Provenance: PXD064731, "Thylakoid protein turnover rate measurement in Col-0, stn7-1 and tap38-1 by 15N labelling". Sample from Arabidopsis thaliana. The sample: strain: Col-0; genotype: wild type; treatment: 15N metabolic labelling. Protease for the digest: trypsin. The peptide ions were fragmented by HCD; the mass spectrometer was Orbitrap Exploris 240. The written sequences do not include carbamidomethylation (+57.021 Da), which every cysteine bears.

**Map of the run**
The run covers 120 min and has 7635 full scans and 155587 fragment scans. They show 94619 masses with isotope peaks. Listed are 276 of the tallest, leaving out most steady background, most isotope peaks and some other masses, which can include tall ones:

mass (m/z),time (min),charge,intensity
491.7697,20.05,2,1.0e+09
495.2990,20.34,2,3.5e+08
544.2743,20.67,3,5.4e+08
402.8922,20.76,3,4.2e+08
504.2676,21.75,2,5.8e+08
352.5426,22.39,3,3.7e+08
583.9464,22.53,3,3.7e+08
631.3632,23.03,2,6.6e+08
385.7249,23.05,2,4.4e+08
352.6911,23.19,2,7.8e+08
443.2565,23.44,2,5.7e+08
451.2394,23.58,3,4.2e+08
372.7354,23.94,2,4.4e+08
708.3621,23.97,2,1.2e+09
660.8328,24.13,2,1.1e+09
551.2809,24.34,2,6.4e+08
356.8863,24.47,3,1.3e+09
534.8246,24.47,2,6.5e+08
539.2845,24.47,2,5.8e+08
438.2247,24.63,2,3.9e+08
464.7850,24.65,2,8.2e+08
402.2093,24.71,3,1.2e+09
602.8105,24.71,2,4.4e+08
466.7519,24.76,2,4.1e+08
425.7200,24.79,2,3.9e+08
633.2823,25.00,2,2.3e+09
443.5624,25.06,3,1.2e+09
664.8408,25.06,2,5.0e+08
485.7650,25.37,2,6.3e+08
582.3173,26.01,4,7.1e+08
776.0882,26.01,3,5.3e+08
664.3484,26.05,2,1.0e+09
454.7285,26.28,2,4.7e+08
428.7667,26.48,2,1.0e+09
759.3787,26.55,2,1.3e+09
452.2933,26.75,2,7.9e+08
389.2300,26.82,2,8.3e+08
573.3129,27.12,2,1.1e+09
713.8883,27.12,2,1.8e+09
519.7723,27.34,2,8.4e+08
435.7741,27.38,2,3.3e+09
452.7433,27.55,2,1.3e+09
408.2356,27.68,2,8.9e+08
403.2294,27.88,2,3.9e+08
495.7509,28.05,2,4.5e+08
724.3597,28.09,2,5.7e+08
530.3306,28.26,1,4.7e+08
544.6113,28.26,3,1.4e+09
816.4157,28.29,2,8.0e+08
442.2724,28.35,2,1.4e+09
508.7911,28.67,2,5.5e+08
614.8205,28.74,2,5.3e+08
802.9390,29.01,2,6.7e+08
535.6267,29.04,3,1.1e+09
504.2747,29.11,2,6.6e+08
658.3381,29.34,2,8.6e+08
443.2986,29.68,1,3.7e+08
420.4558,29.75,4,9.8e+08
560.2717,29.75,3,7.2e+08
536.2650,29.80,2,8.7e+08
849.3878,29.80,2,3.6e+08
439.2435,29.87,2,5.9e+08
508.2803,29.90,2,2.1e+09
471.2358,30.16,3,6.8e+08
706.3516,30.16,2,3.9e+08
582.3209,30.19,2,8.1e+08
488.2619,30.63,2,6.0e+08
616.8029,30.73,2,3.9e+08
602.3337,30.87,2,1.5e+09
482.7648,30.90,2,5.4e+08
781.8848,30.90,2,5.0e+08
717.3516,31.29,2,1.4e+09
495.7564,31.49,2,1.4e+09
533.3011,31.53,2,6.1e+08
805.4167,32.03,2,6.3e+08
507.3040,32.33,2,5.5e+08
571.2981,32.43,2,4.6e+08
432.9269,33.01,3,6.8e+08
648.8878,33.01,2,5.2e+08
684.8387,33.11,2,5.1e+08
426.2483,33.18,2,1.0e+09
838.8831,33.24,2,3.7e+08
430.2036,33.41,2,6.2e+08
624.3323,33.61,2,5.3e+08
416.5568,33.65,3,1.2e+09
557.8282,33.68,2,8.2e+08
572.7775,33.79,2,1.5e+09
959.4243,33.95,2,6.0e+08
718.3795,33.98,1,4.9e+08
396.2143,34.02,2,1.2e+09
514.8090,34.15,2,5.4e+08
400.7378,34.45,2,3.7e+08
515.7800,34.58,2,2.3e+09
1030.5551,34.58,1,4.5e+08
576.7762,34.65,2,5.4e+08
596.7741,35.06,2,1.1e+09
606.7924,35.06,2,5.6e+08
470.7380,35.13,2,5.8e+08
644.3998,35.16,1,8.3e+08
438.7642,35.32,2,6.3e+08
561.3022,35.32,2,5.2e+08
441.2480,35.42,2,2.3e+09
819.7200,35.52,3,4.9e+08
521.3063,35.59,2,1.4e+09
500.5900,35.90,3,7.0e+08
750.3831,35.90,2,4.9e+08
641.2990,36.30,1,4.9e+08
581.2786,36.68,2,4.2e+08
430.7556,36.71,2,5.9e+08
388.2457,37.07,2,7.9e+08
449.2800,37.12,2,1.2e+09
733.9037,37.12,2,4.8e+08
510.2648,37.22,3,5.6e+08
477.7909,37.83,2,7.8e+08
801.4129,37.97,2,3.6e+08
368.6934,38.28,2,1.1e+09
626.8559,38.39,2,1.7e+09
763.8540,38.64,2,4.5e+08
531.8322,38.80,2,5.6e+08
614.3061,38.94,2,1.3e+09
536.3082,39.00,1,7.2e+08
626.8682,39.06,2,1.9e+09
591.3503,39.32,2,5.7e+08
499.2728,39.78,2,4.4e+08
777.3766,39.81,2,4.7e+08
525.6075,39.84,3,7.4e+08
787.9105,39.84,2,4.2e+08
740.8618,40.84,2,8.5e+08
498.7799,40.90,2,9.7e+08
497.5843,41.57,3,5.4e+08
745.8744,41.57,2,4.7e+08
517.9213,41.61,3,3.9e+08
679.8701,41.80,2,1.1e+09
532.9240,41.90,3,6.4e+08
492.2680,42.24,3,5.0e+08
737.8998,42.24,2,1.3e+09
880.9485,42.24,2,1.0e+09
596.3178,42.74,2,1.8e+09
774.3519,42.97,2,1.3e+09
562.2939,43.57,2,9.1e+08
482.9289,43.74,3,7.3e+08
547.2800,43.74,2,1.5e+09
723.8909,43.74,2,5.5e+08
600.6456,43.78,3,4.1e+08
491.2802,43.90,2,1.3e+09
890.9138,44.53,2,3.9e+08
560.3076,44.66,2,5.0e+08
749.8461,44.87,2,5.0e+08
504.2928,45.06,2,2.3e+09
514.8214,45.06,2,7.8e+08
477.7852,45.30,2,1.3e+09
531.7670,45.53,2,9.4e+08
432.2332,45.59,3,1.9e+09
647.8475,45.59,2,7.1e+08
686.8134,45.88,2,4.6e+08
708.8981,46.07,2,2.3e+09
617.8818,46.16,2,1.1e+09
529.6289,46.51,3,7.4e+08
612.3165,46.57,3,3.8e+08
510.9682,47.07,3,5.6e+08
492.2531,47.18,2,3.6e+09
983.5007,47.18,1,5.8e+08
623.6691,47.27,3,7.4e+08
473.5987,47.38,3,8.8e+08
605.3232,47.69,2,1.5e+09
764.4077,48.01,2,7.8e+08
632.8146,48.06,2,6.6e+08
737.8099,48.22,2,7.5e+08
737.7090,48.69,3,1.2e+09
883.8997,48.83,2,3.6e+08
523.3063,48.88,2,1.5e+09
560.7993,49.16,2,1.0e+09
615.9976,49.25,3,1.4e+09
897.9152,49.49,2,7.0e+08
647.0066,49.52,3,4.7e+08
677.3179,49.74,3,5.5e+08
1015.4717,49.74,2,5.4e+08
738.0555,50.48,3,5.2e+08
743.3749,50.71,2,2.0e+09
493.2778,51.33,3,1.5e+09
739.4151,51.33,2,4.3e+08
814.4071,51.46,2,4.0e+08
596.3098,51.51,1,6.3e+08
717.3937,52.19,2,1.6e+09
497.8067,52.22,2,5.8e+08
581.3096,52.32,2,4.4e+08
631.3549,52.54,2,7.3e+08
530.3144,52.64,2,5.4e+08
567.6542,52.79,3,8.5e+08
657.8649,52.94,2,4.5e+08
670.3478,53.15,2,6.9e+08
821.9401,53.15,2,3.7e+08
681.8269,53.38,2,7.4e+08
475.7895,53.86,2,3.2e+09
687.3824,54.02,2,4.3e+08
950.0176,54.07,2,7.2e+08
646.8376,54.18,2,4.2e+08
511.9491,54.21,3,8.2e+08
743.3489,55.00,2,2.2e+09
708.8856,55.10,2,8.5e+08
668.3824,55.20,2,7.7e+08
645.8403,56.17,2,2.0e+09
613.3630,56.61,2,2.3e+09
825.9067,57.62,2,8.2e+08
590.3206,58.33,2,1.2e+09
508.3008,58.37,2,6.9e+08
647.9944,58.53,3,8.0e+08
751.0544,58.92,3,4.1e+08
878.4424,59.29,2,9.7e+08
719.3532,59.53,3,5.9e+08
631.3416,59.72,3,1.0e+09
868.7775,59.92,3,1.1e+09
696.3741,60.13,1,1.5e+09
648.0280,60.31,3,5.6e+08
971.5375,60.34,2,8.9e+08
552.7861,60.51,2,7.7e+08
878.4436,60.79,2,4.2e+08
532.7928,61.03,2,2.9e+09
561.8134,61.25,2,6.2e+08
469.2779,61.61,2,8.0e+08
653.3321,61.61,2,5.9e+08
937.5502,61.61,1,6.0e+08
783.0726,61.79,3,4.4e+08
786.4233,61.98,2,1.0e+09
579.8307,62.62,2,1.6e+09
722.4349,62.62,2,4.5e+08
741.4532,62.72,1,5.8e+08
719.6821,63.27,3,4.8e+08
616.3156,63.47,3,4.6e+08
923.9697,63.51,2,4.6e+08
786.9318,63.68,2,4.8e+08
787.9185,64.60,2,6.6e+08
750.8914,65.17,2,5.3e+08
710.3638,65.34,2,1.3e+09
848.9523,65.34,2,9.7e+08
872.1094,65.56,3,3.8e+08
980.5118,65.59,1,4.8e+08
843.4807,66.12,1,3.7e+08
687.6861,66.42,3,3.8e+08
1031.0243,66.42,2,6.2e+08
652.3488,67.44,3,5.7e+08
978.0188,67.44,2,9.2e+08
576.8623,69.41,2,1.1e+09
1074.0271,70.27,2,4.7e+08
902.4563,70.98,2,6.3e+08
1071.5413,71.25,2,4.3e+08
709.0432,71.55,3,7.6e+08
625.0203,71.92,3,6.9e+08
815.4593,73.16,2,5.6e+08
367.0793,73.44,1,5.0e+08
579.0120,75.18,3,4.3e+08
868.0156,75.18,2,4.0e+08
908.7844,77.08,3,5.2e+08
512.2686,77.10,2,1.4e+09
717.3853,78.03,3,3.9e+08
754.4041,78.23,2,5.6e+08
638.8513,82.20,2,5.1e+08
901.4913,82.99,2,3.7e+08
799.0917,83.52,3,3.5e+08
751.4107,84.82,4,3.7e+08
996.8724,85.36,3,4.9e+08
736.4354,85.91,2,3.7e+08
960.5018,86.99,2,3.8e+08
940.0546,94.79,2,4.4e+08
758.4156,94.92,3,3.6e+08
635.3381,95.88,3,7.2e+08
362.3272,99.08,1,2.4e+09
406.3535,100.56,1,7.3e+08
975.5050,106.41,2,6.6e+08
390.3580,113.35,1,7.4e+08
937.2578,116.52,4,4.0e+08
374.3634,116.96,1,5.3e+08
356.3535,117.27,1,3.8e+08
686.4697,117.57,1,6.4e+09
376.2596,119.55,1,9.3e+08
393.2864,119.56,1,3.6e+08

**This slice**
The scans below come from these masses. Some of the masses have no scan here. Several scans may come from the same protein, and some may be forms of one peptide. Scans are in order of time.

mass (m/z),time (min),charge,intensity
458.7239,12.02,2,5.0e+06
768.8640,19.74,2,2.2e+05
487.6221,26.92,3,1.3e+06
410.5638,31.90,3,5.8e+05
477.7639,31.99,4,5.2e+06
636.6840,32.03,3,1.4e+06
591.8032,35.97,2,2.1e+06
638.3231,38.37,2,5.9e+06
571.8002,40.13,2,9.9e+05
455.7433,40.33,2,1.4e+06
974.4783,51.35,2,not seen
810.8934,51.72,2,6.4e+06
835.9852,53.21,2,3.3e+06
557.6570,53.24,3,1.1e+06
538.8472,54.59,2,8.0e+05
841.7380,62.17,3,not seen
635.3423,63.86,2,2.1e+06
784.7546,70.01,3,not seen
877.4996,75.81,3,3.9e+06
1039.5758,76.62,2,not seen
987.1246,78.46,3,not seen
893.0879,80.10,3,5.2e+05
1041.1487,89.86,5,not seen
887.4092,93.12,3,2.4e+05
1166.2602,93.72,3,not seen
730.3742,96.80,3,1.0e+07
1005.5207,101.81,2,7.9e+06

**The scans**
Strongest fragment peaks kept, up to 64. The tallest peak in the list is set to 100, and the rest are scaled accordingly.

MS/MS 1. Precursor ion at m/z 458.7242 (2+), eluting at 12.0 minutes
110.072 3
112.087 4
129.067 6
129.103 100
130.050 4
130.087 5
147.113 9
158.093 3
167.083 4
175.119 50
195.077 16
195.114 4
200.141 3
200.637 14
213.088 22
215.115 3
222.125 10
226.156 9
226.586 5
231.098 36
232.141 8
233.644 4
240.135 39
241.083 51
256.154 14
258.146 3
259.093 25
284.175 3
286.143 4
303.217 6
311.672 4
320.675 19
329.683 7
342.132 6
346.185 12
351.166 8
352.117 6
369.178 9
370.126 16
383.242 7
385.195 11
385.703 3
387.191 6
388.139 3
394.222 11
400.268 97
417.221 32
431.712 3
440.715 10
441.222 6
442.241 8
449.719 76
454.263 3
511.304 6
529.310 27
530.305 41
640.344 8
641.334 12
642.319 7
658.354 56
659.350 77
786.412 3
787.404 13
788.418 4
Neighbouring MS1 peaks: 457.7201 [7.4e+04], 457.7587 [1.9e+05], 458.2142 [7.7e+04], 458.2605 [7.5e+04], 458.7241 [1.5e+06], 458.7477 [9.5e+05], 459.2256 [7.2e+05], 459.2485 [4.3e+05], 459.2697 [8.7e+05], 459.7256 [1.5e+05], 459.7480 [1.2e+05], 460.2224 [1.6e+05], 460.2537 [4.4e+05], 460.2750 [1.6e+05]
Peak labels: y1 +R (175.12); y2 +K (303.22); y3 +P (400.27); y4 +E (529.31); y5 +E (658.35); y5^2+ (329.68); y6 +E (787.40); b2 +EE (259.09); b3 +E (388.14); y1-NH3 (158.09); y3-NH3 (383.24); y4-H2O (511.30); y4-H2O^2+ (256.15); y5-H2O (640.34); y5-NH3 (641.33); y5-H2O^2+ (320.68); y6-H2O^2+ (385.20); b2-H2O (241.08); b3-H2O (370.13); a2 (231.10); precursor-H2O^2+ (449.72); int. PK (226.16); Imm-R-NH3 (112.09)
Putative peptide: EEEEPKR
Match probability: 0.70
Close rivals: EEEPEKR, 0.05
These differ by one swap of neighbours.

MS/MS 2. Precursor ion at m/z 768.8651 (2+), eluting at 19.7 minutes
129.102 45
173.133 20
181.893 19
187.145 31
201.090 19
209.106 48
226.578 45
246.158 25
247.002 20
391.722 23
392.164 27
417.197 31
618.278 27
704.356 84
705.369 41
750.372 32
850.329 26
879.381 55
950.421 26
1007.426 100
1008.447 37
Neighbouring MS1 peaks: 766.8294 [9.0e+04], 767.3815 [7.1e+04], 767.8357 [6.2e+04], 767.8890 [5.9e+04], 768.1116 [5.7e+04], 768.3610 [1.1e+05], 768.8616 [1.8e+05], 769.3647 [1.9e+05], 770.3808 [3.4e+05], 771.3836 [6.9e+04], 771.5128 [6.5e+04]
Peak labels: none
Putative peptide: none found

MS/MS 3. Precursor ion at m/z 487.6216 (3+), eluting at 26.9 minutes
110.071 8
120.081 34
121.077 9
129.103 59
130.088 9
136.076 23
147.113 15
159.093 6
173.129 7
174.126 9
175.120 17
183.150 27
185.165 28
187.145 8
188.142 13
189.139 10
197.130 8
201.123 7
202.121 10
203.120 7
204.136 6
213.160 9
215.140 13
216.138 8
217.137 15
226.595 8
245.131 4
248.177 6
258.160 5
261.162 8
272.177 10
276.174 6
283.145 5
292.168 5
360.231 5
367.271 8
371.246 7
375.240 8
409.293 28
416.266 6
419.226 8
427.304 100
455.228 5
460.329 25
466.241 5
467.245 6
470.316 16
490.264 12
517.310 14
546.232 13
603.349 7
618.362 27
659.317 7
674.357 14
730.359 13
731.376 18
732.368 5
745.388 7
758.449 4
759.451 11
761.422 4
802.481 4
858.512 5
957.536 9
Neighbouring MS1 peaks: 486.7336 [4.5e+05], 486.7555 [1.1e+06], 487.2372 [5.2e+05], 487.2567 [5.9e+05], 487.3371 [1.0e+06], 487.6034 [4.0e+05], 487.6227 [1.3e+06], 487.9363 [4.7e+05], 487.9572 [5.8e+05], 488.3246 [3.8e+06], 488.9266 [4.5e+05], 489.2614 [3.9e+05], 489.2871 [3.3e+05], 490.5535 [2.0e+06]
Peak labels: y1 +K (147.11); y2 +G (204.14); y5 +SGA (419.23); y6 +A (490.26); y7 +I (603.35); y11 (957.54); b2 +LV (213.16); b8 (858.51); y1-H2O (129.10); y1-NH3 (130.09); a2 (185.17); Imm-Y (136.08)
Putative peptide: LVYKPASVIASGAGK
Match probability: 0.99

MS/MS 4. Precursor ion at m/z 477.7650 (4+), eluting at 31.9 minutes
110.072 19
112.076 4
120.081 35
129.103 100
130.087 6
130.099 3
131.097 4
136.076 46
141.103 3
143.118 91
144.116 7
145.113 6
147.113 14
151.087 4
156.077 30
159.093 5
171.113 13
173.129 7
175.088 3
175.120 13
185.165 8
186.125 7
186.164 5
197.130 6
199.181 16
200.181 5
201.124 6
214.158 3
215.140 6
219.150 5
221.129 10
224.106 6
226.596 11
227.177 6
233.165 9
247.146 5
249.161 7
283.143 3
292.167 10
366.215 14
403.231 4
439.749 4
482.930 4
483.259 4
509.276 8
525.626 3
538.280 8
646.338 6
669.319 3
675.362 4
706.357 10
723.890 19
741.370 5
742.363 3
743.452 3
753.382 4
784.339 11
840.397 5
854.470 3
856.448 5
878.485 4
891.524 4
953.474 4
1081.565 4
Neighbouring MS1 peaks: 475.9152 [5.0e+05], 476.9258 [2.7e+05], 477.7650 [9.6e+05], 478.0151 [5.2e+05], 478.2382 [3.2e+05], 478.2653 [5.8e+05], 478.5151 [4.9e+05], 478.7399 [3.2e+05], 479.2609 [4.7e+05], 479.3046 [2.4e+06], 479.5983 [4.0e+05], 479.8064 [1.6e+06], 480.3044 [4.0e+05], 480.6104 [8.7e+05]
Peak labels: y1 +H (156.08); y3 +PL (366.22); y7 (891.52); y11^2+ (675.36); y12^2+ +P (723.89); y12^3+ (482.93); y13^3+ +K (525.63); b2 +GL (171.11); a2 (143.12); int. VF-CO (219.15); int. VF (247.15); int. YK (292.17); Imm-H (110.07); Imm-F (120.08); Imm-Y (136.08); y12^3+ iso1 (483.26)
Putative peptide: GLYKPACQVFHLKPLH
Match probability: 0.90

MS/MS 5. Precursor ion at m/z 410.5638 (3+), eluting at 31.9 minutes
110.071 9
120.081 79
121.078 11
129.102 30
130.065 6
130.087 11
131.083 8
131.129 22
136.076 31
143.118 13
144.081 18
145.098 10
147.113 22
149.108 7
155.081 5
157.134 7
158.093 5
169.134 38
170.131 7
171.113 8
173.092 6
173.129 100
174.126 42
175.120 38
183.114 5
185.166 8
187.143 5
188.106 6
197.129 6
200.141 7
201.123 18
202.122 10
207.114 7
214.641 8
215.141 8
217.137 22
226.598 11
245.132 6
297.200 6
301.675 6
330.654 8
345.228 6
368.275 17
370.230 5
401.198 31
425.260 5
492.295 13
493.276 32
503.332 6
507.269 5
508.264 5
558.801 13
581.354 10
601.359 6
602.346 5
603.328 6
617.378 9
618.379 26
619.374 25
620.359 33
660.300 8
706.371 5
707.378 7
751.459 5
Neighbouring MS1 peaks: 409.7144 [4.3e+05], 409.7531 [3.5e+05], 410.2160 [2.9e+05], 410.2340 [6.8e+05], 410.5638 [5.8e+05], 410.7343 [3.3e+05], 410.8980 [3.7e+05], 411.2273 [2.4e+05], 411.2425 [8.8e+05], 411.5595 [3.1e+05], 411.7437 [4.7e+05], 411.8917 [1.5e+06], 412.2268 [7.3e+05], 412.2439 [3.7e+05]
Peak labels: y1 +R (175.12); y3^2+ +RP (214.64); y8^2+ (493.28); y9^2+ +M (558.80); b2 +LM (245.13); y1-NH3 (158.09); a2 (217.14)
Putative peptide: LMSLELDRPR
Match probability: 0.45

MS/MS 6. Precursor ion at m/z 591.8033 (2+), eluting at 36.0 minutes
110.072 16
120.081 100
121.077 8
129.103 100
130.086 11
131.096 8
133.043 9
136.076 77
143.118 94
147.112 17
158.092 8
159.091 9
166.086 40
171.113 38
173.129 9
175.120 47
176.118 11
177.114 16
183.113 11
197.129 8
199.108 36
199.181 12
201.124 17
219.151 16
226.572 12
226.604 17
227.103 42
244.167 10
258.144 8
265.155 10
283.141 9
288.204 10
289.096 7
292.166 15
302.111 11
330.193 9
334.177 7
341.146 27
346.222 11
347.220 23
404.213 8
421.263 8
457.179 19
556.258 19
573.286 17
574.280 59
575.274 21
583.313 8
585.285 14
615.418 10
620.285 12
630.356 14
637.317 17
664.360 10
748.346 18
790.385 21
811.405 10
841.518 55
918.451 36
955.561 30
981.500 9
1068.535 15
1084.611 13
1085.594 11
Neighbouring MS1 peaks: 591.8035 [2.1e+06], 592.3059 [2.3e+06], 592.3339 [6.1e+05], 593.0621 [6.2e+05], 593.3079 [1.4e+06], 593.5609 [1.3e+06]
Peak labels: y1 +F (166.09); y2 +V (265.16); b2 +GL (171.11); b3 +Y (334.18); b6 +KPA (630.36); b7 +C (790.39); b8 +Q (918.45); a2 (143.12); int. PACQV (556.26); Imm-F (120.08); Imm-C(cam) (133.04); Imm-Y (136.08)
Putative peptide: GLYKPACQVF
Match probability: 0.80

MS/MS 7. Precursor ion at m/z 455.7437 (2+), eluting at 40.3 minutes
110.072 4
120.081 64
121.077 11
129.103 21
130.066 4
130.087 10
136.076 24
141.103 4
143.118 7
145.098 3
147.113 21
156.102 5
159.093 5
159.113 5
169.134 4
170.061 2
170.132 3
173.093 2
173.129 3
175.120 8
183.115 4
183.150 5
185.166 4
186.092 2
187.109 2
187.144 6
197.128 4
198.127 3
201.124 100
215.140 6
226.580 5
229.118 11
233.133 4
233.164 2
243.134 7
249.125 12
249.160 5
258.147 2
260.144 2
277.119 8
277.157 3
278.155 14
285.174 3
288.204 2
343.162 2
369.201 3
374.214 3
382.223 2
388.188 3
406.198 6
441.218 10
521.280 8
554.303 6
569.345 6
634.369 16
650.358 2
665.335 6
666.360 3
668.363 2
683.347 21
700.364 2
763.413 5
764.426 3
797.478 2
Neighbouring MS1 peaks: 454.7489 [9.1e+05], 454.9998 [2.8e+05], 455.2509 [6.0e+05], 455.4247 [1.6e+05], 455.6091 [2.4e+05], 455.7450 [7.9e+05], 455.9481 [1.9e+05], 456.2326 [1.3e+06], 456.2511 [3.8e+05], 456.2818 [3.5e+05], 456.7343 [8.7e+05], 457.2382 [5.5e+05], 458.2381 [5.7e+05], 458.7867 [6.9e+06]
Peak labels: y1 +R (175.12); y3 +QA (374.21); y4 +F (521.28); y5 +L (634.37); y6 +E (763.41); b2 +FE (277.12); b5 +LFQ (665.34); a2 (249.13); Imm-F (120.08)
Putative peptide: FELFQAR
Match probability: 0.99

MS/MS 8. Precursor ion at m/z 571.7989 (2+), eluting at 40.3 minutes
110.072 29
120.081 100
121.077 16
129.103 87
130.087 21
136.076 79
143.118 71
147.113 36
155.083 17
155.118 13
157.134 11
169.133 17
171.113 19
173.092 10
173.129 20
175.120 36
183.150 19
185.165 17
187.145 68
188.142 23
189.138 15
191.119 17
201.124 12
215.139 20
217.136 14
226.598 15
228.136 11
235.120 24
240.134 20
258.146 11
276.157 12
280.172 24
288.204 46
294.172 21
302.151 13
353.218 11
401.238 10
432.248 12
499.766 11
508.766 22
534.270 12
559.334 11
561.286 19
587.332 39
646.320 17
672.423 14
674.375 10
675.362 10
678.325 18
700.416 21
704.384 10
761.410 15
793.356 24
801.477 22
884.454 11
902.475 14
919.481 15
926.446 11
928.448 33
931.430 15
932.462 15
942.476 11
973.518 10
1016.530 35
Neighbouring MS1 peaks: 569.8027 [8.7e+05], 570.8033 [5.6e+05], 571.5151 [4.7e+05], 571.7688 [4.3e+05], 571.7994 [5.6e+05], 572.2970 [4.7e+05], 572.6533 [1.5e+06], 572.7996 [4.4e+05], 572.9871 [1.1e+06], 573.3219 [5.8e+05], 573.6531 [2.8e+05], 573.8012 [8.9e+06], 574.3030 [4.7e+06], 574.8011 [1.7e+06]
Peak labels: y1 +R (175.12); y2 +L (288.20); y7 (928.45); b2 +TL (215.14); a2 (187.15); Imm-F (120.08); Imm-Y (136.08)
Putative peptide: TLNSFYELR
Match probability: 0.85

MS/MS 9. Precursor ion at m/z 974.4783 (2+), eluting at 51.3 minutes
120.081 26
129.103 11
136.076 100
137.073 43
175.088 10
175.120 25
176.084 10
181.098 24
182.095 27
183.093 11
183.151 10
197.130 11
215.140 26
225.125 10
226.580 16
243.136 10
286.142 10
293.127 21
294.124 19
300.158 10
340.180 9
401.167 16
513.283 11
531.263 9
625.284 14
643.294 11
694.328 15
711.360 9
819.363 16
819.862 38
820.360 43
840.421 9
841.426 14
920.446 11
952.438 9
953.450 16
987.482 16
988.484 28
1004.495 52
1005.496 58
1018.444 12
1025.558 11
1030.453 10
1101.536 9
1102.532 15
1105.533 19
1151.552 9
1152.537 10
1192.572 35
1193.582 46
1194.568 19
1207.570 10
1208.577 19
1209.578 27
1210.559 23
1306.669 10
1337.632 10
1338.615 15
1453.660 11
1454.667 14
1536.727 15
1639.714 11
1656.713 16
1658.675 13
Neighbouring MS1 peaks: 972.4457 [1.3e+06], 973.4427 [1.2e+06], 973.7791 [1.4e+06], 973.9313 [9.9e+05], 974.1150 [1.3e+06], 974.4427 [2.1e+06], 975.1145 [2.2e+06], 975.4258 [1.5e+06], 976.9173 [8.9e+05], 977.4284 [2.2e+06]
Peak labels: y1 +R (175.12); y4 +NQN (531.26); y5 +Y (694.33); y8 +PNV (1004.50); y9 +T (1105.53); y10 +S (1192.57); b2 +EI (243.14); b3 +G (300.16); b6 +LDD (643.29); b2-H2O (225.13); b6-H2O (625.28); a2 (215.14); int. GLD (286.14); int. GLDD (401.17); Imm-Y (136.08); y8 iso1 (1005.50); y10 iso1 (1193.58)
Putative peptide: EIGLDDISTPNVYNQNR
Match probability: 0.99

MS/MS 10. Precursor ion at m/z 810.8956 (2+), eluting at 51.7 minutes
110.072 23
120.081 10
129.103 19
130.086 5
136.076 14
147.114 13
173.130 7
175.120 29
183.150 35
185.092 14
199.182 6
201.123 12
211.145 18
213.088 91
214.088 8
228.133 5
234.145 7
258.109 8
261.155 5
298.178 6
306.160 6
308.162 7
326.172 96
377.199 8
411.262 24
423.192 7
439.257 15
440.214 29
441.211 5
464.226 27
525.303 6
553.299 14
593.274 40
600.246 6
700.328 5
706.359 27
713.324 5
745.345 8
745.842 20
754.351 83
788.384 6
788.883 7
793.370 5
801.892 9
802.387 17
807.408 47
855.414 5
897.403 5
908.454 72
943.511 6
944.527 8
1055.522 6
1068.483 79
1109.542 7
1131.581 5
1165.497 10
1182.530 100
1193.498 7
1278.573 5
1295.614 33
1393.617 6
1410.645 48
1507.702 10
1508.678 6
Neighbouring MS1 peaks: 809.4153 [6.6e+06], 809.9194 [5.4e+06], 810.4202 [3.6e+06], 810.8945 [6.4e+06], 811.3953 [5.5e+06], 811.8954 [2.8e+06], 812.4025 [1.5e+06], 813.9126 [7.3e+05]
Peak labels: y1 +R (175.12); y2 +M (306.16); y3 +A (377.20); y4 +S (464.23); y5 +E (593.27); y6 +I (706.36); y7 +T (807.41); y8 +T (908.45); y9 +C (1068.48); y10 +N (1182.53); y11 +L (1295.61); y12 +D (1410.65); y13 +P (1507.70); y13^2+ (754.35); b2 +LP (211.15); b3 +D (326.17); b4 +L (439.26); b5 +N (553.30); b6 +C (713.32); y10-NH3 (1165.50); y11-NH3 (1278.57); y12-NH3 (1393.62); y13-H2O^2+ (745.35); y13-NH3^2+ (745.84); b3-H2O (308.16); a2 (183.15); a3 (298.18); a4 (411.26); a5 (525.30); precursor-H2O^2+ (801.89); precursor-NH3^2+ (802.39); int. PD-CO (185.09); int. PD (213.09); int. LN (228.13); int. PDLN (440.21); int. PDLNC (600.25); int. PD iso1 (214.09)
Putative peptide: LPDLNCTTIESAMR
Match probability: 0.99

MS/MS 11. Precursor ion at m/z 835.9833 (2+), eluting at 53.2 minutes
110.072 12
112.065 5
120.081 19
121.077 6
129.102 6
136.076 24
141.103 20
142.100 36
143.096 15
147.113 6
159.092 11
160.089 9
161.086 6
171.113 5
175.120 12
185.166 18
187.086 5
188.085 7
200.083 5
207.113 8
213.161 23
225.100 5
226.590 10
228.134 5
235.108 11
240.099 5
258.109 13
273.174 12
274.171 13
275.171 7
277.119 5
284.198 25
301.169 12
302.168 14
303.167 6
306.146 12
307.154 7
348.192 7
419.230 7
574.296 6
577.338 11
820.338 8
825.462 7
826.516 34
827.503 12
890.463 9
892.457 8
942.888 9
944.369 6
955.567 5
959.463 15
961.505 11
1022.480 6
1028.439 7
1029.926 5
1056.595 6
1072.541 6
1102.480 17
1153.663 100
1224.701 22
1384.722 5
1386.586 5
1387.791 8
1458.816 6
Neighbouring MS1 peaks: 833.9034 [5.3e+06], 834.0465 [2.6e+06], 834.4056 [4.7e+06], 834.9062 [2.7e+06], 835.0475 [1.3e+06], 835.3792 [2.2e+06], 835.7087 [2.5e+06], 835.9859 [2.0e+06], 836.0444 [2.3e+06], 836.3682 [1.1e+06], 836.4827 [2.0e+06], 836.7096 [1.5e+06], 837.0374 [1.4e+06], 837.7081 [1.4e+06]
Peak labels: y1 +R (175.12); y7 (826.52); y8 +E (955.57); y10 +PT (1153.66); y10^2+ (577.34); y11 +A (1224.70); y13 +AY (1458.82); b2 +VL (213.16); b3 +A (284.20); a2 (185.17); int. AYA (306.15); int. LAY (348.19); int. LAYA (419.23); Imm-Y (136.08)
Putative peptide: VLAYAPTEPILVQTR
Match probability: 0.99

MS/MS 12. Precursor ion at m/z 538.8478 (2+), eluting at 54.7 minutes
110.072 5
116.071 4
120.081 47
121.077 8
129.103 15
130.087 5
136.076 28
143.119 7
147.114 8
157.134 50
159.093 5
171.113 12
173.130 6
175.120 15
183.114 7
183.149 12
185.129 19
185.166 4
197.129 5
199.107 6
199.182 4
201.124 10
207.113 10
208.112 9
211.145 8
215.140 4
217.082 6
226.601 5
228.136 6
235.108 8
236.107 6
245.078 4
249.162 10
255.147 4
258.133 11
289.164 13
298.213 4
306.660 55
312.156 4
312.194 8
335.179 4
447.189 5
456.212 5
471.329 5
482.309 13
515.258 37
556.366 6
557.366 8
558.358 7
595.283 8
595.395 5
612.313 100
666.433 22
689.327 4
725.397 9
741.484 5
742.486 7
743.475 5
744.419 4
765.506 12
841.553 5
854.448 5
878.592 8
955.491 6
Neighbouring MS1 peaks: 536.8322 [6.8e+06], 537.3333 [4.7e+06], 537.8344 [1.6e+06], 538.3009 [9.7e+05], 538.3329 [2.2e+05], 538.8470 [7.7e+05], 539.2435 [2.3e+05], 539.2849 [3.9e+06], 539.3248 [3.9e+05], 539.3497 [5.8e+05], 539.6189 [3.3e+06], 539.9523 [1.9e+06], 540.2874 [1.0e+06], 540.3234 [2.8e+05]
Peak labels: y1 +R (175.12); y4 +PIP (482.31); y5 +L (595.40); y6 +A (666.43); y7 +V (765.51); y8 +L (878.59); b2 +TP (199.11); b3 +L (312.19); y2-NH3 (255.15); a2 (171.11)
Putative peptide: TPLVALPIPR
Match probability: 0.90

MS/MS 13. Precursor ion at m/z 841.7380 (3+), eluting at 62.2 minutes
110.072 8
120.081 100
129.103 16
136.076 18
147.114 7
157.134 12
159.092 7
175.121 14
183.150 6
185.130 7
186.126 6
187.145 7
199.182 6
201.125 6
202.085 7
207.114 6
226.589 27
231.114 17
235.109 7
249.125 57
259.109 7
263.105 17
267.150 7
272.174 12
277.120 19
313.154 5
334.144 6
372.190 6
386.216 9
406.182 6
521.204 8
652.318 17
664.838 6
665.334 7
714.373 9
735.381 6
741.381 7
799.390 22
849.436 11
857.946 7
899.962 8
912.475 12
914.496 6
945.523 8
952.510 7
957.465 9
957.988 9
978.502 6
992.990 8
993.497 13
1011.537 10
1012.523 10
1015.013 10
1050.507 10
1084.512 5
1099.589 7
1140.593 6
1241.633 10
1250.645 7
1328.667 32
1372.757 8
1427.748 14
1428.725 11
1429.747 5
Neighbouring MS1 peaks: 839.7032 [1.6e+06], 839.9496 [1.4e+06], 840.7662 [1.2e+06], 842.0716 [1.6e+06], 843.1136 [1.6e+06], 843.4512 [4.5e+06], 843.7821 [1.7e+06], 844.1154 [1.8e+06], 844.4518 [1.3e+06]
Peak labels: y1 +R (175.12); y2 +P (272.17); y3 +N (386.22); y5 +HE (652.32); y6 +F (799.39); y7 +I (912.48); y8 +V (1011.54); y9 +E (1140.59); y10 +T (1241.63); y11 +S (1328.67); y11^2+ (664.84); y12 +V (1427.75); y12^2+ (714.37); y15^2+ +GNV (849.44); y16^2+ +T (899.96); y17^2+ +D (957.47); y18^2+ +A (992.99); y19^2+ +D (1050.51); b2 +EF (277.12); b2-H2O (259.11); b3-H2O (406.18); b4-H2O (521.20); a2 (249.13); int. FD-CO (235.11); int. FD (263.11); int. FDA (334.14); int. TGNV (372.19); Imm-H (110.07); Imm-F (120.08); y11^2+ iso1 (665.33); y18^2+ iso1 (993.50)
Putative peptide: EFFDADTGNVVSTEVIFHENPR
Match probability: 0.99

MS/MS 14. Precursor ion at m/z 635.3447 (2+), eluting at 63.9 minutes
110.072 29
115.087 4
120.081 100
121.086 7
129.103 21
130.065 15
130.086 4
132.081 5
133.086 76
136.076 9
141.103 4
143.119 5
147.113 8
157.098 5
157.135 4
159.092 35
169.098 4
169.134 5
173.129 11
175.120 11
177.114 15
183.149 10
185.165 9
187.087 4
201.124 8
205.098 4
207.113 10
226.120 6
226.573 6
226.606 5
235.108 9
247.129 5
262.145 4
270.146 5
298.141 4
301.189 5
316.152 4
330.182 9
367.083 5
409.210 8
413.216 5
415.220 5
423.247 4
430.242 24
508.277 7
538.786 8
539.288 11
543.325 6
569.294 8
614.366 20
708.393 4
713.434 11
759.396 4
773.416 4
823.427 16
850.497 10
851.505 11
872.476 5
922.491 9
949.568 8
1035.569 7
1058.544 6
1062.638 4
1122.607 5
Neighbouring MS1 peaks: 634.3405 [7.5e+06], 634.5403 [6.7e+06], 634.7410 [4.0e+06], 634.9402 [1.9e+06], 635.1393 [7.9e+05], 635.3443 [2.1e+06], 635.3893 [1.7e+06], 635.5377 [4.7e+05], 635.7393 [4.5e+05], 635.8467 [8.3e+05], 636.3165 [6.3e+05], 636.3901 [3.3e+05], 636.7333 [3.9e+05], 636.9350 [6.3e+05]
Peak labels: y1 +K (147.11); y3 +FD (409.21); y4 +V (508.28); y6 +TV (708.39); y7 +D (823.43); y8 +V (922.49); y9 +L (1035.57); y10 +S (1122.61); b2 +FS (235.11); y1-H2O (129.10); y1-NH3 (130.09); b3-H2O (330.18); a2 (207.11); int. VDT-H2O (298.14); int. VDT (316.15); int. SLVD (415.22); Imm-F (120.08)
Putative peptide: FSLVDTVVFDK
Match probability: 0.99

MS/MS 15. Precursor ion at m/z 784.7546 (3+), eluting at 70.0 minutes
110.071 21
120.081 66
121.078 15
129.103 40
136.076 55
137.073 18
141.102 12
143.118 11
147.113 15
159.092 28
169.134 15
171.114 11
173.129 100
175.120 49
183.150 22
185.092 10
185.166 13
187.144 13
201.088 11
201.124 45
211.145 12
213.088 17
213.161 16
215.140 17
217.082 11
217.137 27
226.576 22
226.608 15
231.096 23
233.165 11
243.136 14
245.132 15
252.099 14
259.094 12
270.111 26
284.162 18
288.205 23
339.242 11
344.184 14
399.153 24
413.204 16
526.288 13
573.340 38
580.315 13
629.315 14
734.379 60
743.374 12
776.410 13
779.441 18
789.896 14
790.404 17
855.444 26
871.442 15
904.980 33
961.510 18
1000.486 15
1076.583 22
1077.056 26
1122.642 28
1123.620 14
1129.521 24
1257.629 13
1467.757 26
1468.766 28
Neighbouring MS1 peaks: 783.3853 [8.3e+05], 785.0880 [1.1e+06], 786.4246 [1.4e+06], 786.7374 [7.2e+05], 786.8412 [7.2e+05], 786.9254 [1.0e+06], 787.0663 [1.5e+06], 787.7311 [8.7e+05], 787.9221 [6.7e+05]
Peak labels: y1 +R (175.12); y2 +I (288.21); y4 +YE (580.32); y5 +Y (743.37); y6 +Q (871.44); y7 +E (1000.49); y8 +E (1129.52); y9 +K (1257.63); y9^2+ (629.32); y11 +PL (1467.76); y11^2+ (734.38); y13^2+ +LE (855.44); y14^2+ +V (904.98); y15^2+ +L (961.51); y17^2+ +TE (1076.58); b2 +SL (201.12); y12-H2O^2+ (789.90); y12-NH3^2+ (790.40); b3-H2O (284.16); b4-H2O (413.20); b5-H2O (526.29); a2 (173.13); int. PL-CO (183.15); int. LV-CO (185.17); int. LT-CO (187.14); int. PL (211.15); int. LV (213.16); int. LT (215.14); int. EL (243.14); int. EE (259.09); int. PLK (339.24); int. LTE (344.18); Imm-Y (136.08); y11 iso1 (1468.77)
Putative peptide: SLTELVLEPLKEEQYYEIR
Match probability: 0.99

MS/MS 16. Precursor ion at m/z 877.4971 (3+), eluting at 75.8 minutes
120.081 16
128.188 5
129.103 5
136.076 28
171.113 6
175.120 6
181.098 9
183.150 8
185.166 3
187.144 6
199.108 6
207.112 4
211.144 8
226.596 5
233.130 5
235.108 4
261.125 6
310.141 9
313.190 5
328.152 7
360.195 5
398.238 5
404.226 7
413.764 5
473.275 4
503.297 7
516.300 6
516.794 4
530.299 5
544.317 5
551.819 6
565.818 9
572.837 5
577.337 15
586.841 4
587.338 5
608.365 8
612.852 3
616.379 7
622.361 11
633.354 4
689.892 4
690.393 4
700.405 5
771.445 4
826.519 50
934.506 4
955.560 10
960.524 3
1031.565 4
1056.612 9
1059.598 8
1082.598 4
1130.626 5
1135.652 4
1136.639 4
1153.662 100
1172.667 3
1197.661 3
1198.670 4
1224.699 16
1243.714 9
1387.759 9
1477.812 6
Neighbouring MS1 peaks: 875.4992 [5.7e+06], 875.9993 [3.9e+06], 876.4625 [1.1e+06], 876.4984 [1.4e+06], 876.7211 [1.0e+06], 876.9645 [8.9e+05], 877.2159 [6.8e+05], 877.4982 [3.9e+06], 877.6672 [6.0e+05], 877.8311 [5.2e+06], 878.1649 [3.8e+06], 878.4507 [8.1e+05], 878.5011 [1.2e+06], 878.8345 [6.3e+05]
Relative to scan 11, the neutral mass is about 959.52 Da heavier. Shared peaks include scan 11's y1, y7, y8, y10, y10^2+ and y11. Shifted by that mass: that scan's b2 to 1172.67 (b10 here), b3 to 1243.71 (b11 here).
Peak labels: y1 +R (175.12); y3 +QT (404.23); y4 +V (503.30); y5 +L (616.38); y7 +PI (826.52); y7^2+ (413.76); y8 +E (955.56); y9 +T (1056.61); y10 +P (1153.66); y10^2+ (577.34); y11 +A (1224.70); y11^2+ (612.85); y12 +Y (1387.76); b2 +LP (211.14); b6 (700.41); b8 +PY (960.52); b9 +V (1059.60); b9^2+ (530.30); b10 +L (1172.67); b10^2+ (586.84); b11 +A (1243.71); b11^2+ (622.36); b13 +YA (1477.81); y10-H2O (1135.65); y10-NH3 (1136.64); a2 (183.15); int. PT-CO (171.11); int. PT-H2O (181.10); int. PT (199.11); int. AY-CO (207.11); int. PY-CO (233.13); int. AY (235.11); int. PY (261.13); int. PTE-H2O (310.14); int. PTE (328.15); int. PYV (360.20); int. PYVL (473.28); int. PYVLA (544.32); Imm-F (120.08); Imm-Y (136.08); b10^2+ iso1 (587.34)
Putative peptide: LPVDKFPYVLAYAPTEPILVQTR
Match probability: 0.99

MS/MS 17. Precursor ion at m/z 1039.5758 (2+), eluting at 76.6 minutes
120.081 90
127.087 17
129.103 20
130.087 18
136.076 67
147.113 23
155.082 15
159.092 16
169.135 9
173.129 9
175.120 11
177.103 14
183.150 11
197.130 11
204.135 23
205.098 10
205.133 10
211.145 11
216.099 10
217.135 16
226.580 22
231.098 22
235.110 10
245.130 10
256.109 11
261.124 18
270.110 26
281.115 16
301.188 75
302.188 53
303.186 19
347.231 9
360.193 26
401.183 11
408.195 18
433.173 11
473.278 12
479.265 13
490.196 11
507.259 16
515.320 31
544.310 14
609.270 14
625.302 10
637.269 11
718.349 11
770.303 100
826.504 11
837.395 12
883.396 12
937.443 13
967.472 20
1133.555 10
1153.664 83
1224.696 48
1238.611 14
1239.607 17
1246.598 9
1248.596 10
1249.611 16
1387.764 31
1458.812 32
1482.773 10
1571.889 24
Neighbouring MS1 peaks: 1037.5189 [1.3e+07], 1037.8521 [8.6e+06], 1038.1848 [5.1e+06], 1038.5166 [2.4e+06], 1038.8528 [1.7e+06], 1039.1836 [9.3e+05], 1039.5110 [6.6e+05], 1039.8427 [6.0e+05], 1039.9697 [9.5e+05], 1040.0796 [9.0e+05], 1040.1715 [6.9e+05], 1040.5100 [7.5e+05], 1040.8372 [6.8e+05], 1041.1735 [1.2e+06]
Relative to scan 11, the neutral mass is about 407.18 Da heavier. Shared peaks include that scan's y1, y10, y11 and y13.
Peak labels: y1 +R (175.12); y10 (1153.66); y11 +A (1224.70); y12 +Y (1387.76); y13 +A (1458.81); y14 +L (1571.89); b2 +FP (245.13); b3 +Y (408.20); b4 +V (507.26); a2 (217.14); a4 (479.27); int. PYV (360.19); int. PYVL (473.28); Imm-F (120.08); Imm-Y (136.08)
Putative peptide: FPYVLAYAPTEPILVQTR
Match probability: 0.99

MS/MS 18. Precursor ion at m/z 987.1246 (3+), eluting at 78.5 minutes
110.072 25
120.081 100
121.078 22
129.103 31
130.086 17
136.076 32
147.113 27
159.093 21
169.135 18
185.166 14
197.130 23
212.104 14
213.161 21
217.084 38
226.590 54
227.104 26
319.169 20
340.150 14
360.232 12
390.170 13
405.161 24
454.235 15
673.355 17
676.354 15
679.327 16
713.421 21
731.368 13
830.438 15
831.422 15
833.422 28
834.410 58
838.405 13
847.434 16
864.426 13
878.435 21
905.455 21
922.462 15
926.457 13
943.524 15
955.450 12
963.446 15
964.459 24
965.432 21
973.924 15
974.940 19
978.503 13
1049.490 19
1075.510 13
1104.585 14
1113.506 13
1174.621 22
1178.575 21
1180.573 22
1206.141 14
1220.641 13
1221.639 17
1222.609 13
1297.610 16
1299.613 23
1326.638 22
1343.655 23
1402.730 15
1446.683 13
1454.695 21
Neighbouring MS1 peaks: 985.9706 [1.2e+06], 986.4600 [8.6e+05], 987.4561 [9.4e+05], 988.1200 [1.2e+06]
Peak labels: none
Putative peptide: no reliable match

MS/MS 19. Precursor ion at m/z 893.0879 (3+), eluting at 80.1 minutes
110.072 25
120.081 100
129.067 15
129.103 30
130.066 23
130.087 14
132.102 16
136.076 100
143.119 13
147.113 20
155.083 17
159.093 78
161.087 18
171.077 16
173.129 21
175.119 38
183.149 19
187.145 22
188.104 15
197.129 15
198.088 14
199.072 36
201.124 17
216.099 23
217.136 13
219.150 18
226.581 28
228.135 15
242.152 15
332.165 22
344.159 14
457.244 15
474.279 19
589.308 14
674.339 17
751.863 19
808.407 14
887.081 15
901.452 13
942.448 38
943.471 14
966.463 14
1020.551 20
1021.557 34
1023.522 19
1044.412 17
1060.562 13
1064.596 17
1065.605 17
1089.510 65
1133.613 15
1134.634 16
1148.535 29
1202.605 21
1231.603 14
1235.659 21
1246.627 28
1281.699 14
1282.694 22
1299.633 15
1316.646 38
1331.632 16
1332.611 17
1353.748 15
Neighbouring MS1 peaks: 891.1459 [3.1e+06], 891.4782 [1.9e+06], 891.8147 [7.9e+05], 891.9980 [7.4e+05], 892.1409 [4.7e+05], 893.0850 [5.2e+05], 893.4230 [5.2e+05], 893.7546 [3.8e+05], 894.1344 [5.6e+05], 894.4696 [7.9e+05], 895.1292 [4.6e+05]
Peak labels: y1 +R (175.12); y3 +WI (474.28); y4 +D (589.31); y7 +SEH (942.45); y8 +F (1089.51); y9 +I (1202.61); y10 +N (1316.65); y11^2+ +W (751.86); y12^2+ +L (808.41); y14^2+ +GE (901.45); b2 +QS (216.10); y10-NH3 (1299.63); b2-H2O (198.09); b2-NH3 (199.07); b10-H2O (1044.41); a2 (188.10); precursor-H2O^3+ (887.08); int. NI (228.14); Imm-H (110.07); Imm-F (120.08); Imm-W (159.09)
Putative peptide: QSSSELDEGELWNIFSEHDWIR
Match probability: 0.99

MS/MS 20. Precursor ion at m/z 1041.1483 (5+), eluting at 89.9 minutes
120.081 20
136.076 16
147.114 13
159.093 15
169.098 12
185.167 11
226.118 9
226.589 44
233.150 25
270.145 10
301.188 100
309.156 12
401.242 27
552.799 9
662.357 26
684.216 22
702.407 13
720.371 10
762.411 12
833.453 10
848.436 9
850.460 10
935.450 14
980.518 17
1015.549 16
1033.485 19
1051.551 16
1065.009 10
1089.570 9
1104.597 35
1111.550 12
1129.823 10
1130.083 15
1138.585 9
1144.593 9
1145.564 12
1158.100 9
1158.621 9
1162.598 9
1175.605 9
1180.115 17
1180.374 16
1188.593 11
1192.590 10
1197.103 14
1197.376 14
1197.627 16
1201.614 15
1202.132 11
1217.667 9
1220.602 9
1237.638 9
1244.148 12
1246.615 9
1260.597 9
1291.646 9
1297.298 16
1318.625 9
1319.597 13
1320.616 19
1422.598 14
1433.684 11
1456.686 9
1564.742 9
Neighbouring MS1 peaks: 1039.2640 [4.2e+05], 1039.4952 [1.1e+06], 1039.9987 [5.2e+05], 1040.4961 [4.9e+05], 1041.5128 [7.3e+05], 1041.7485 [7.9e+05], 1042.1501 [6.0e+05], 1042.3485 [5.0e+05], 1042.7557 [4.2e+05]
Peak labels: none
Putative peptide: none found

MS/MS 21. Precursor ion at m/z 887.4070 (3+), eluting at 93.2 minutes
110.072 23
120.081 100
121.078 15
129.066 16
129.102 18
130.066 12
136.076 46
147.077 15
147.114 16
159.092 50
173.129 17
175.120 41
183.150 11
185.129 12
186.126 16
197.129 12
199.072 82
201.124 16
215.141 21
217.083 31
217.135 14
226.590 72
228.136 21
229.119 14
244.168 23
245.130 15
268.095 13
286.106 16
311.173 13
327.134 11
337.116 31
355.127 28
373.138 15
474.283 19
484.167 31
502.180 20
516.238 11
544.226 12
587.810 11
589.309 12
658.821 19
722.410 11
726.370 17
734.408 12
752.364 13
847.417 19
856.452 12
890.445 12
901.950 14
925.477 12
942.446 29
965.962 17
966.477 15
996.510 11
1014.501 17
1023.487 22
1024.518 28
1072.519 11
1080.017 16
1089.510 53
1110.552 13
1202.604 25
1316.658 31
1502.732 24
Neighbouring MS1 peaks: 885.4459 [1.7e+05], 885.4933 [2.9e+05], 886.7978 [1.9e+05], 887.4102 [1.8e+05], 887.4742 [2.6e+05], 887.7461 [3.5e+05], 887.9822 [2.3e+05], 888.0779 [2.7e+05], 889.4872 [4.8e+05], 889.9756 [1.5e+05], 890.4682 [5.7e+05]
Compared with scan 19, this peptide measures about 17.04 Da lighter. The peaks in common include scan 19's y1, y3, y4, y7, y8, y9 and y10.
Peak labels: y1 +R (175.12); y3 +WI (474.28); y4 +D (589.31); y5 +H (726.37); y7 +SE (942.45); y8 +F (1089.51); y9 +I (1202.60); y10 +N (1316.66); y10^2+ (658.82); y11 +W (1502.73); y15^2+ (965.96); y16^2+ +D (1023.49); y17^2+ +L (1080.02); b2 +[Gln->pyro-Glu]-QS (199.07); b3 +S (286.11); b4 +S (373.14); b5 +E (502.18); b3-H2O (268.10); b4-H2O (355.13); b5-H2O (484.17); int. LD-CO (201.12); int. SE (217.08); int. NI (228.14); int. LD (229.12); Imm-H (110.07); Imm-F (120.08); Imm-W (159.09)
Putative peptide: [Gln->pyro-Glu]-QSSSELDEGELWNIFSEHDWIR
Match probability: 0.99

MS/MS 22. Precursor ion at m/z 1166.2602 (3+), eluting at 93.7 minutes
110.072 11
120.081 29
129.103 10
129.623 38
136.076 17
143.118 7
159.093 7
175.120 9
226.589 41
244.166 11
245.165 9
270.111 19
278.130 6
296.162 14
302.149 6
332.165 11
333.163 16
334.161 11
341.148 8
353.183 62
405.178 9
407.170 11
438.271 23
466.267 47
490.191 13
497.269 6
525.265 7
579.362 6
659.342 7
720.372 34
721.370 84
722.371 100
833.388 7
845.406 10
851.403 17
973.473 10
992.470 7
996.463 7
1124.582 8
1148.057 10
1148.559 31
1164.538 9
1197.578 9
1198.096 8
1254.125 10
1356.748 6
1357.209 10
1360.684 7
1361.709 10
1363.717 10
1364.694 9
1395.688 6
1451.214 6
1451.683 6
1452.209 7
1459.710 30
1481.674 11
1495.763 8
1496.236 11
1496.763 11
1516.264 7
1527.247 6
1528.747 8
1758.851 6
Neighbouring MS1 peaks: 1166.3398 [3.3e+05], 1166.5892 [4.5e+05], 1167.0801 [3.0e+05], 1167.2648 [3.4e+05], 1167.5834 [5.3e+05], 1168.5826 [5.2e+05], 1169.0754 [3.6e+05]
Peak labels: y10 (1164.54); y18^2+ (996.46); y21^2+ +GFV (1148.06); y22^2+ +V (1197.58); y23^2+ +L (1254.13); y27^2+ (1459.71); y28^2+ +L (1516.26); b3 +[Gln->pyro-Glu]-QAI (296.16); b4 +G (353.18); b5 +L (466.27); y1-H2O (129.10); y27-NH3^2+ (1451.21); a5 (438.27); int. PEN (341.15); int. PENAL (525.27); Imm-H (110.07); Imm-F (120.08)
Putative peptide: [Gln->pyro-Glu]-QAIGLLPENALVGFVSFGTQAHVHELGFSEMSK
Match probability: 0.90

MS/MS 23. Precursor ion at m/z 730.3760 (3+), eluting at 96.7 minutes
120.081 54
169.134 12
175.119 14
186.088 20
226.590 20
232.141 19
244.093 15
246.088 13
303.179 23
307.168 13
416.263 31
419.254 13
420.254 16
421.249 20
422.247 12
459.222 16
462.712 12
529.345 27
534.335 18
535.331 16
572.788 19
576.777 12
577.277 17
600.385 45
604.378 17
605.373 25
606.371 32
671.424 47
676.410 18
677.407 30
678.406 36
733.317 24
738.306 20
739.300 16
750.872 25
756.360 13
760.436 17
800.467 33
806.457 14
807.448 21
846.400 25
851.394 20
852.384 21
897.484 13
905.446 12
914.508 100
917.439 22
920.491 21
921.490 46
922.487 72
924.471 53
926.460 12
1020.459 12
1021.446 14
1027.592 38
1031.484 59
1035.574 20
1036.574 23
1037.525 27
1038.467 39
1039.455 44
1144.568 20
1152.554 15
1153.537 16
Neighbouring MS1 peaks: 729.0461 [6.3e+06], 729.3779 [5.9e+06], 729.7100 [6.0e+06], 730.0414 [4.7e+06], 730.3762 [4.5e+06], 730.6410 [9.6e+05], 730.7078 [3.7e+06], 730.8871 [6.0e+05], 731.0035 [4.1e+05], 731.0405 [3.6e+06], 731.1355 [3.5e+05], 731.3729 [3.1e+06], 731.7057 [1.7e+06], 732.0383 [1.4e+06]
Peak labels: y1 +R (175.12); y2 +G (232.14); y3 +A (303.18); y4 +L (416.26); y5 +I (529.35); y6 +A (600.39); y7 +A (671.42); y8 +E (800.47); y9 +N (914.51); b8 (733.32); b9 +L (846.40); b10 +A (917.44); b11 +N (1031.48); b12 +L (1144.57); y9-NH3 (897.48); int. GAD (244.09); Imm-F (120.08)
Putative peptide: TPGFSGADLANLMNEAAILAGR
Match probability: 0.99

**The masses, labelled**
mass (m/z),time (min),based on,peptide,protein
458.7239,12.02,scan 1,EEEEPKR (uncertain),-
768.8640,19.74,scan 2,unknown,-
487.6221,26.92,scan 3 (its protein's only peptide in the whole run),LVYKPASVIASGAGK,KAKU4 (rests on one peptide)
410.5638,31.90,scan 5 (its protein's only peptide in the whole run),LMSLELDRPR (only a guess),"STL1 (or a close relative), if the peptide is right (rests on one peptide)"
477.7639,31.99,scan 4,GLYKPACQVFHLKPLH,CGR2
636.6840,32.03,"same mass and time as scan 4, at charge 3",GLYKPACQVFHLKPLH,CGR2
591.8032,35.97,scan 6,GLYKPACQVF (uncertain),"CGR2, if the peptide is right"
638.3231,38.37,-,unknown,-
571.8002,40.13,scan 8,TLNSFYELR,CYP706A6
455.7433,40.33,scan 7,FELFQAR,T1N15.25 (Q9LP61)
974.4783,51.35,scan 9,EIGLDDISTPNVYNQNR,TATB
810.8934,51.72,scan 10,LPDLNCTTIESAMR,RPL11
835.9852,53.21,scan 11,VLAYAPTEPILVQTR,CCB3
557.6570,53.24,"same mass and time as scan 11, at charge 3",VLAYAPTEPILVQTR,CCB3
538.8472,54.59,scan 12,TPLVALPIPR,a variant or close relative of CYP706A6
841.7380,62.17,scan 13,EFFDADTGNVVSTEVIFHENPR,hypothetical protein (A0A654FMW9)
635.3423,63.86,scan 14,FSLVDTVVFDK,PAA1
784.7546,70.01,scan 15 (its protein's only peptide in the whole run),SLTELVLEPLKEEQYYEIR,hypothetical protein (A0A7G2EBP1) (rests on one peptide)
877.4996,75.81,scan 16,LPVDKFPYVLAYAPTEPILVQTR,CCB3
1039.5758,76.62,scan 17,FPYVLAYAPTEPILVQTR,CCB3
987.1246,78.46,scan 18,unknown,-
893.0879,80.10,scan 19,QSSSELDEGELWNIFSEHDWIR,hypothetical protein (A0A178VTI1)
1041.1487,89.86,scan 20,unknown,-
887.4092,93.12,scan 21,[Gln->pyro-Glu]-QSSSELDEGELWNIFSEHDWIR,hypothetical protein (A0A178VTI1)
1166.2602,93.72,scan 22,[Gln->pyro-Glu]-QAIGLLPENALVGFVSFGTQAHVHELGFSEMSK,SEC23F (or a close relative)
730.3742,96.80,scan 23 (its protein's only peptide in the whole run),TPGFSGADLANLMNEAAILAGR,FTSH6 (rests on one peptide)
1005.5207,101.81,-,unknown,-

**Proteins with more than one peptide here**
- Scans 8 and 12: 2 peptides of At4g12320 (CYP706A6, Q66GJ1) or of its close relatives.
- Scans 11, 16 and 17: 3 peptides of Protein COFACTOR ASSEMBLY OF COMPLEX C SUBUNIT B CCB3, chloroplastic (CCB3, Q8RWM7). These scans cover residues 109-131 of its 174 residues.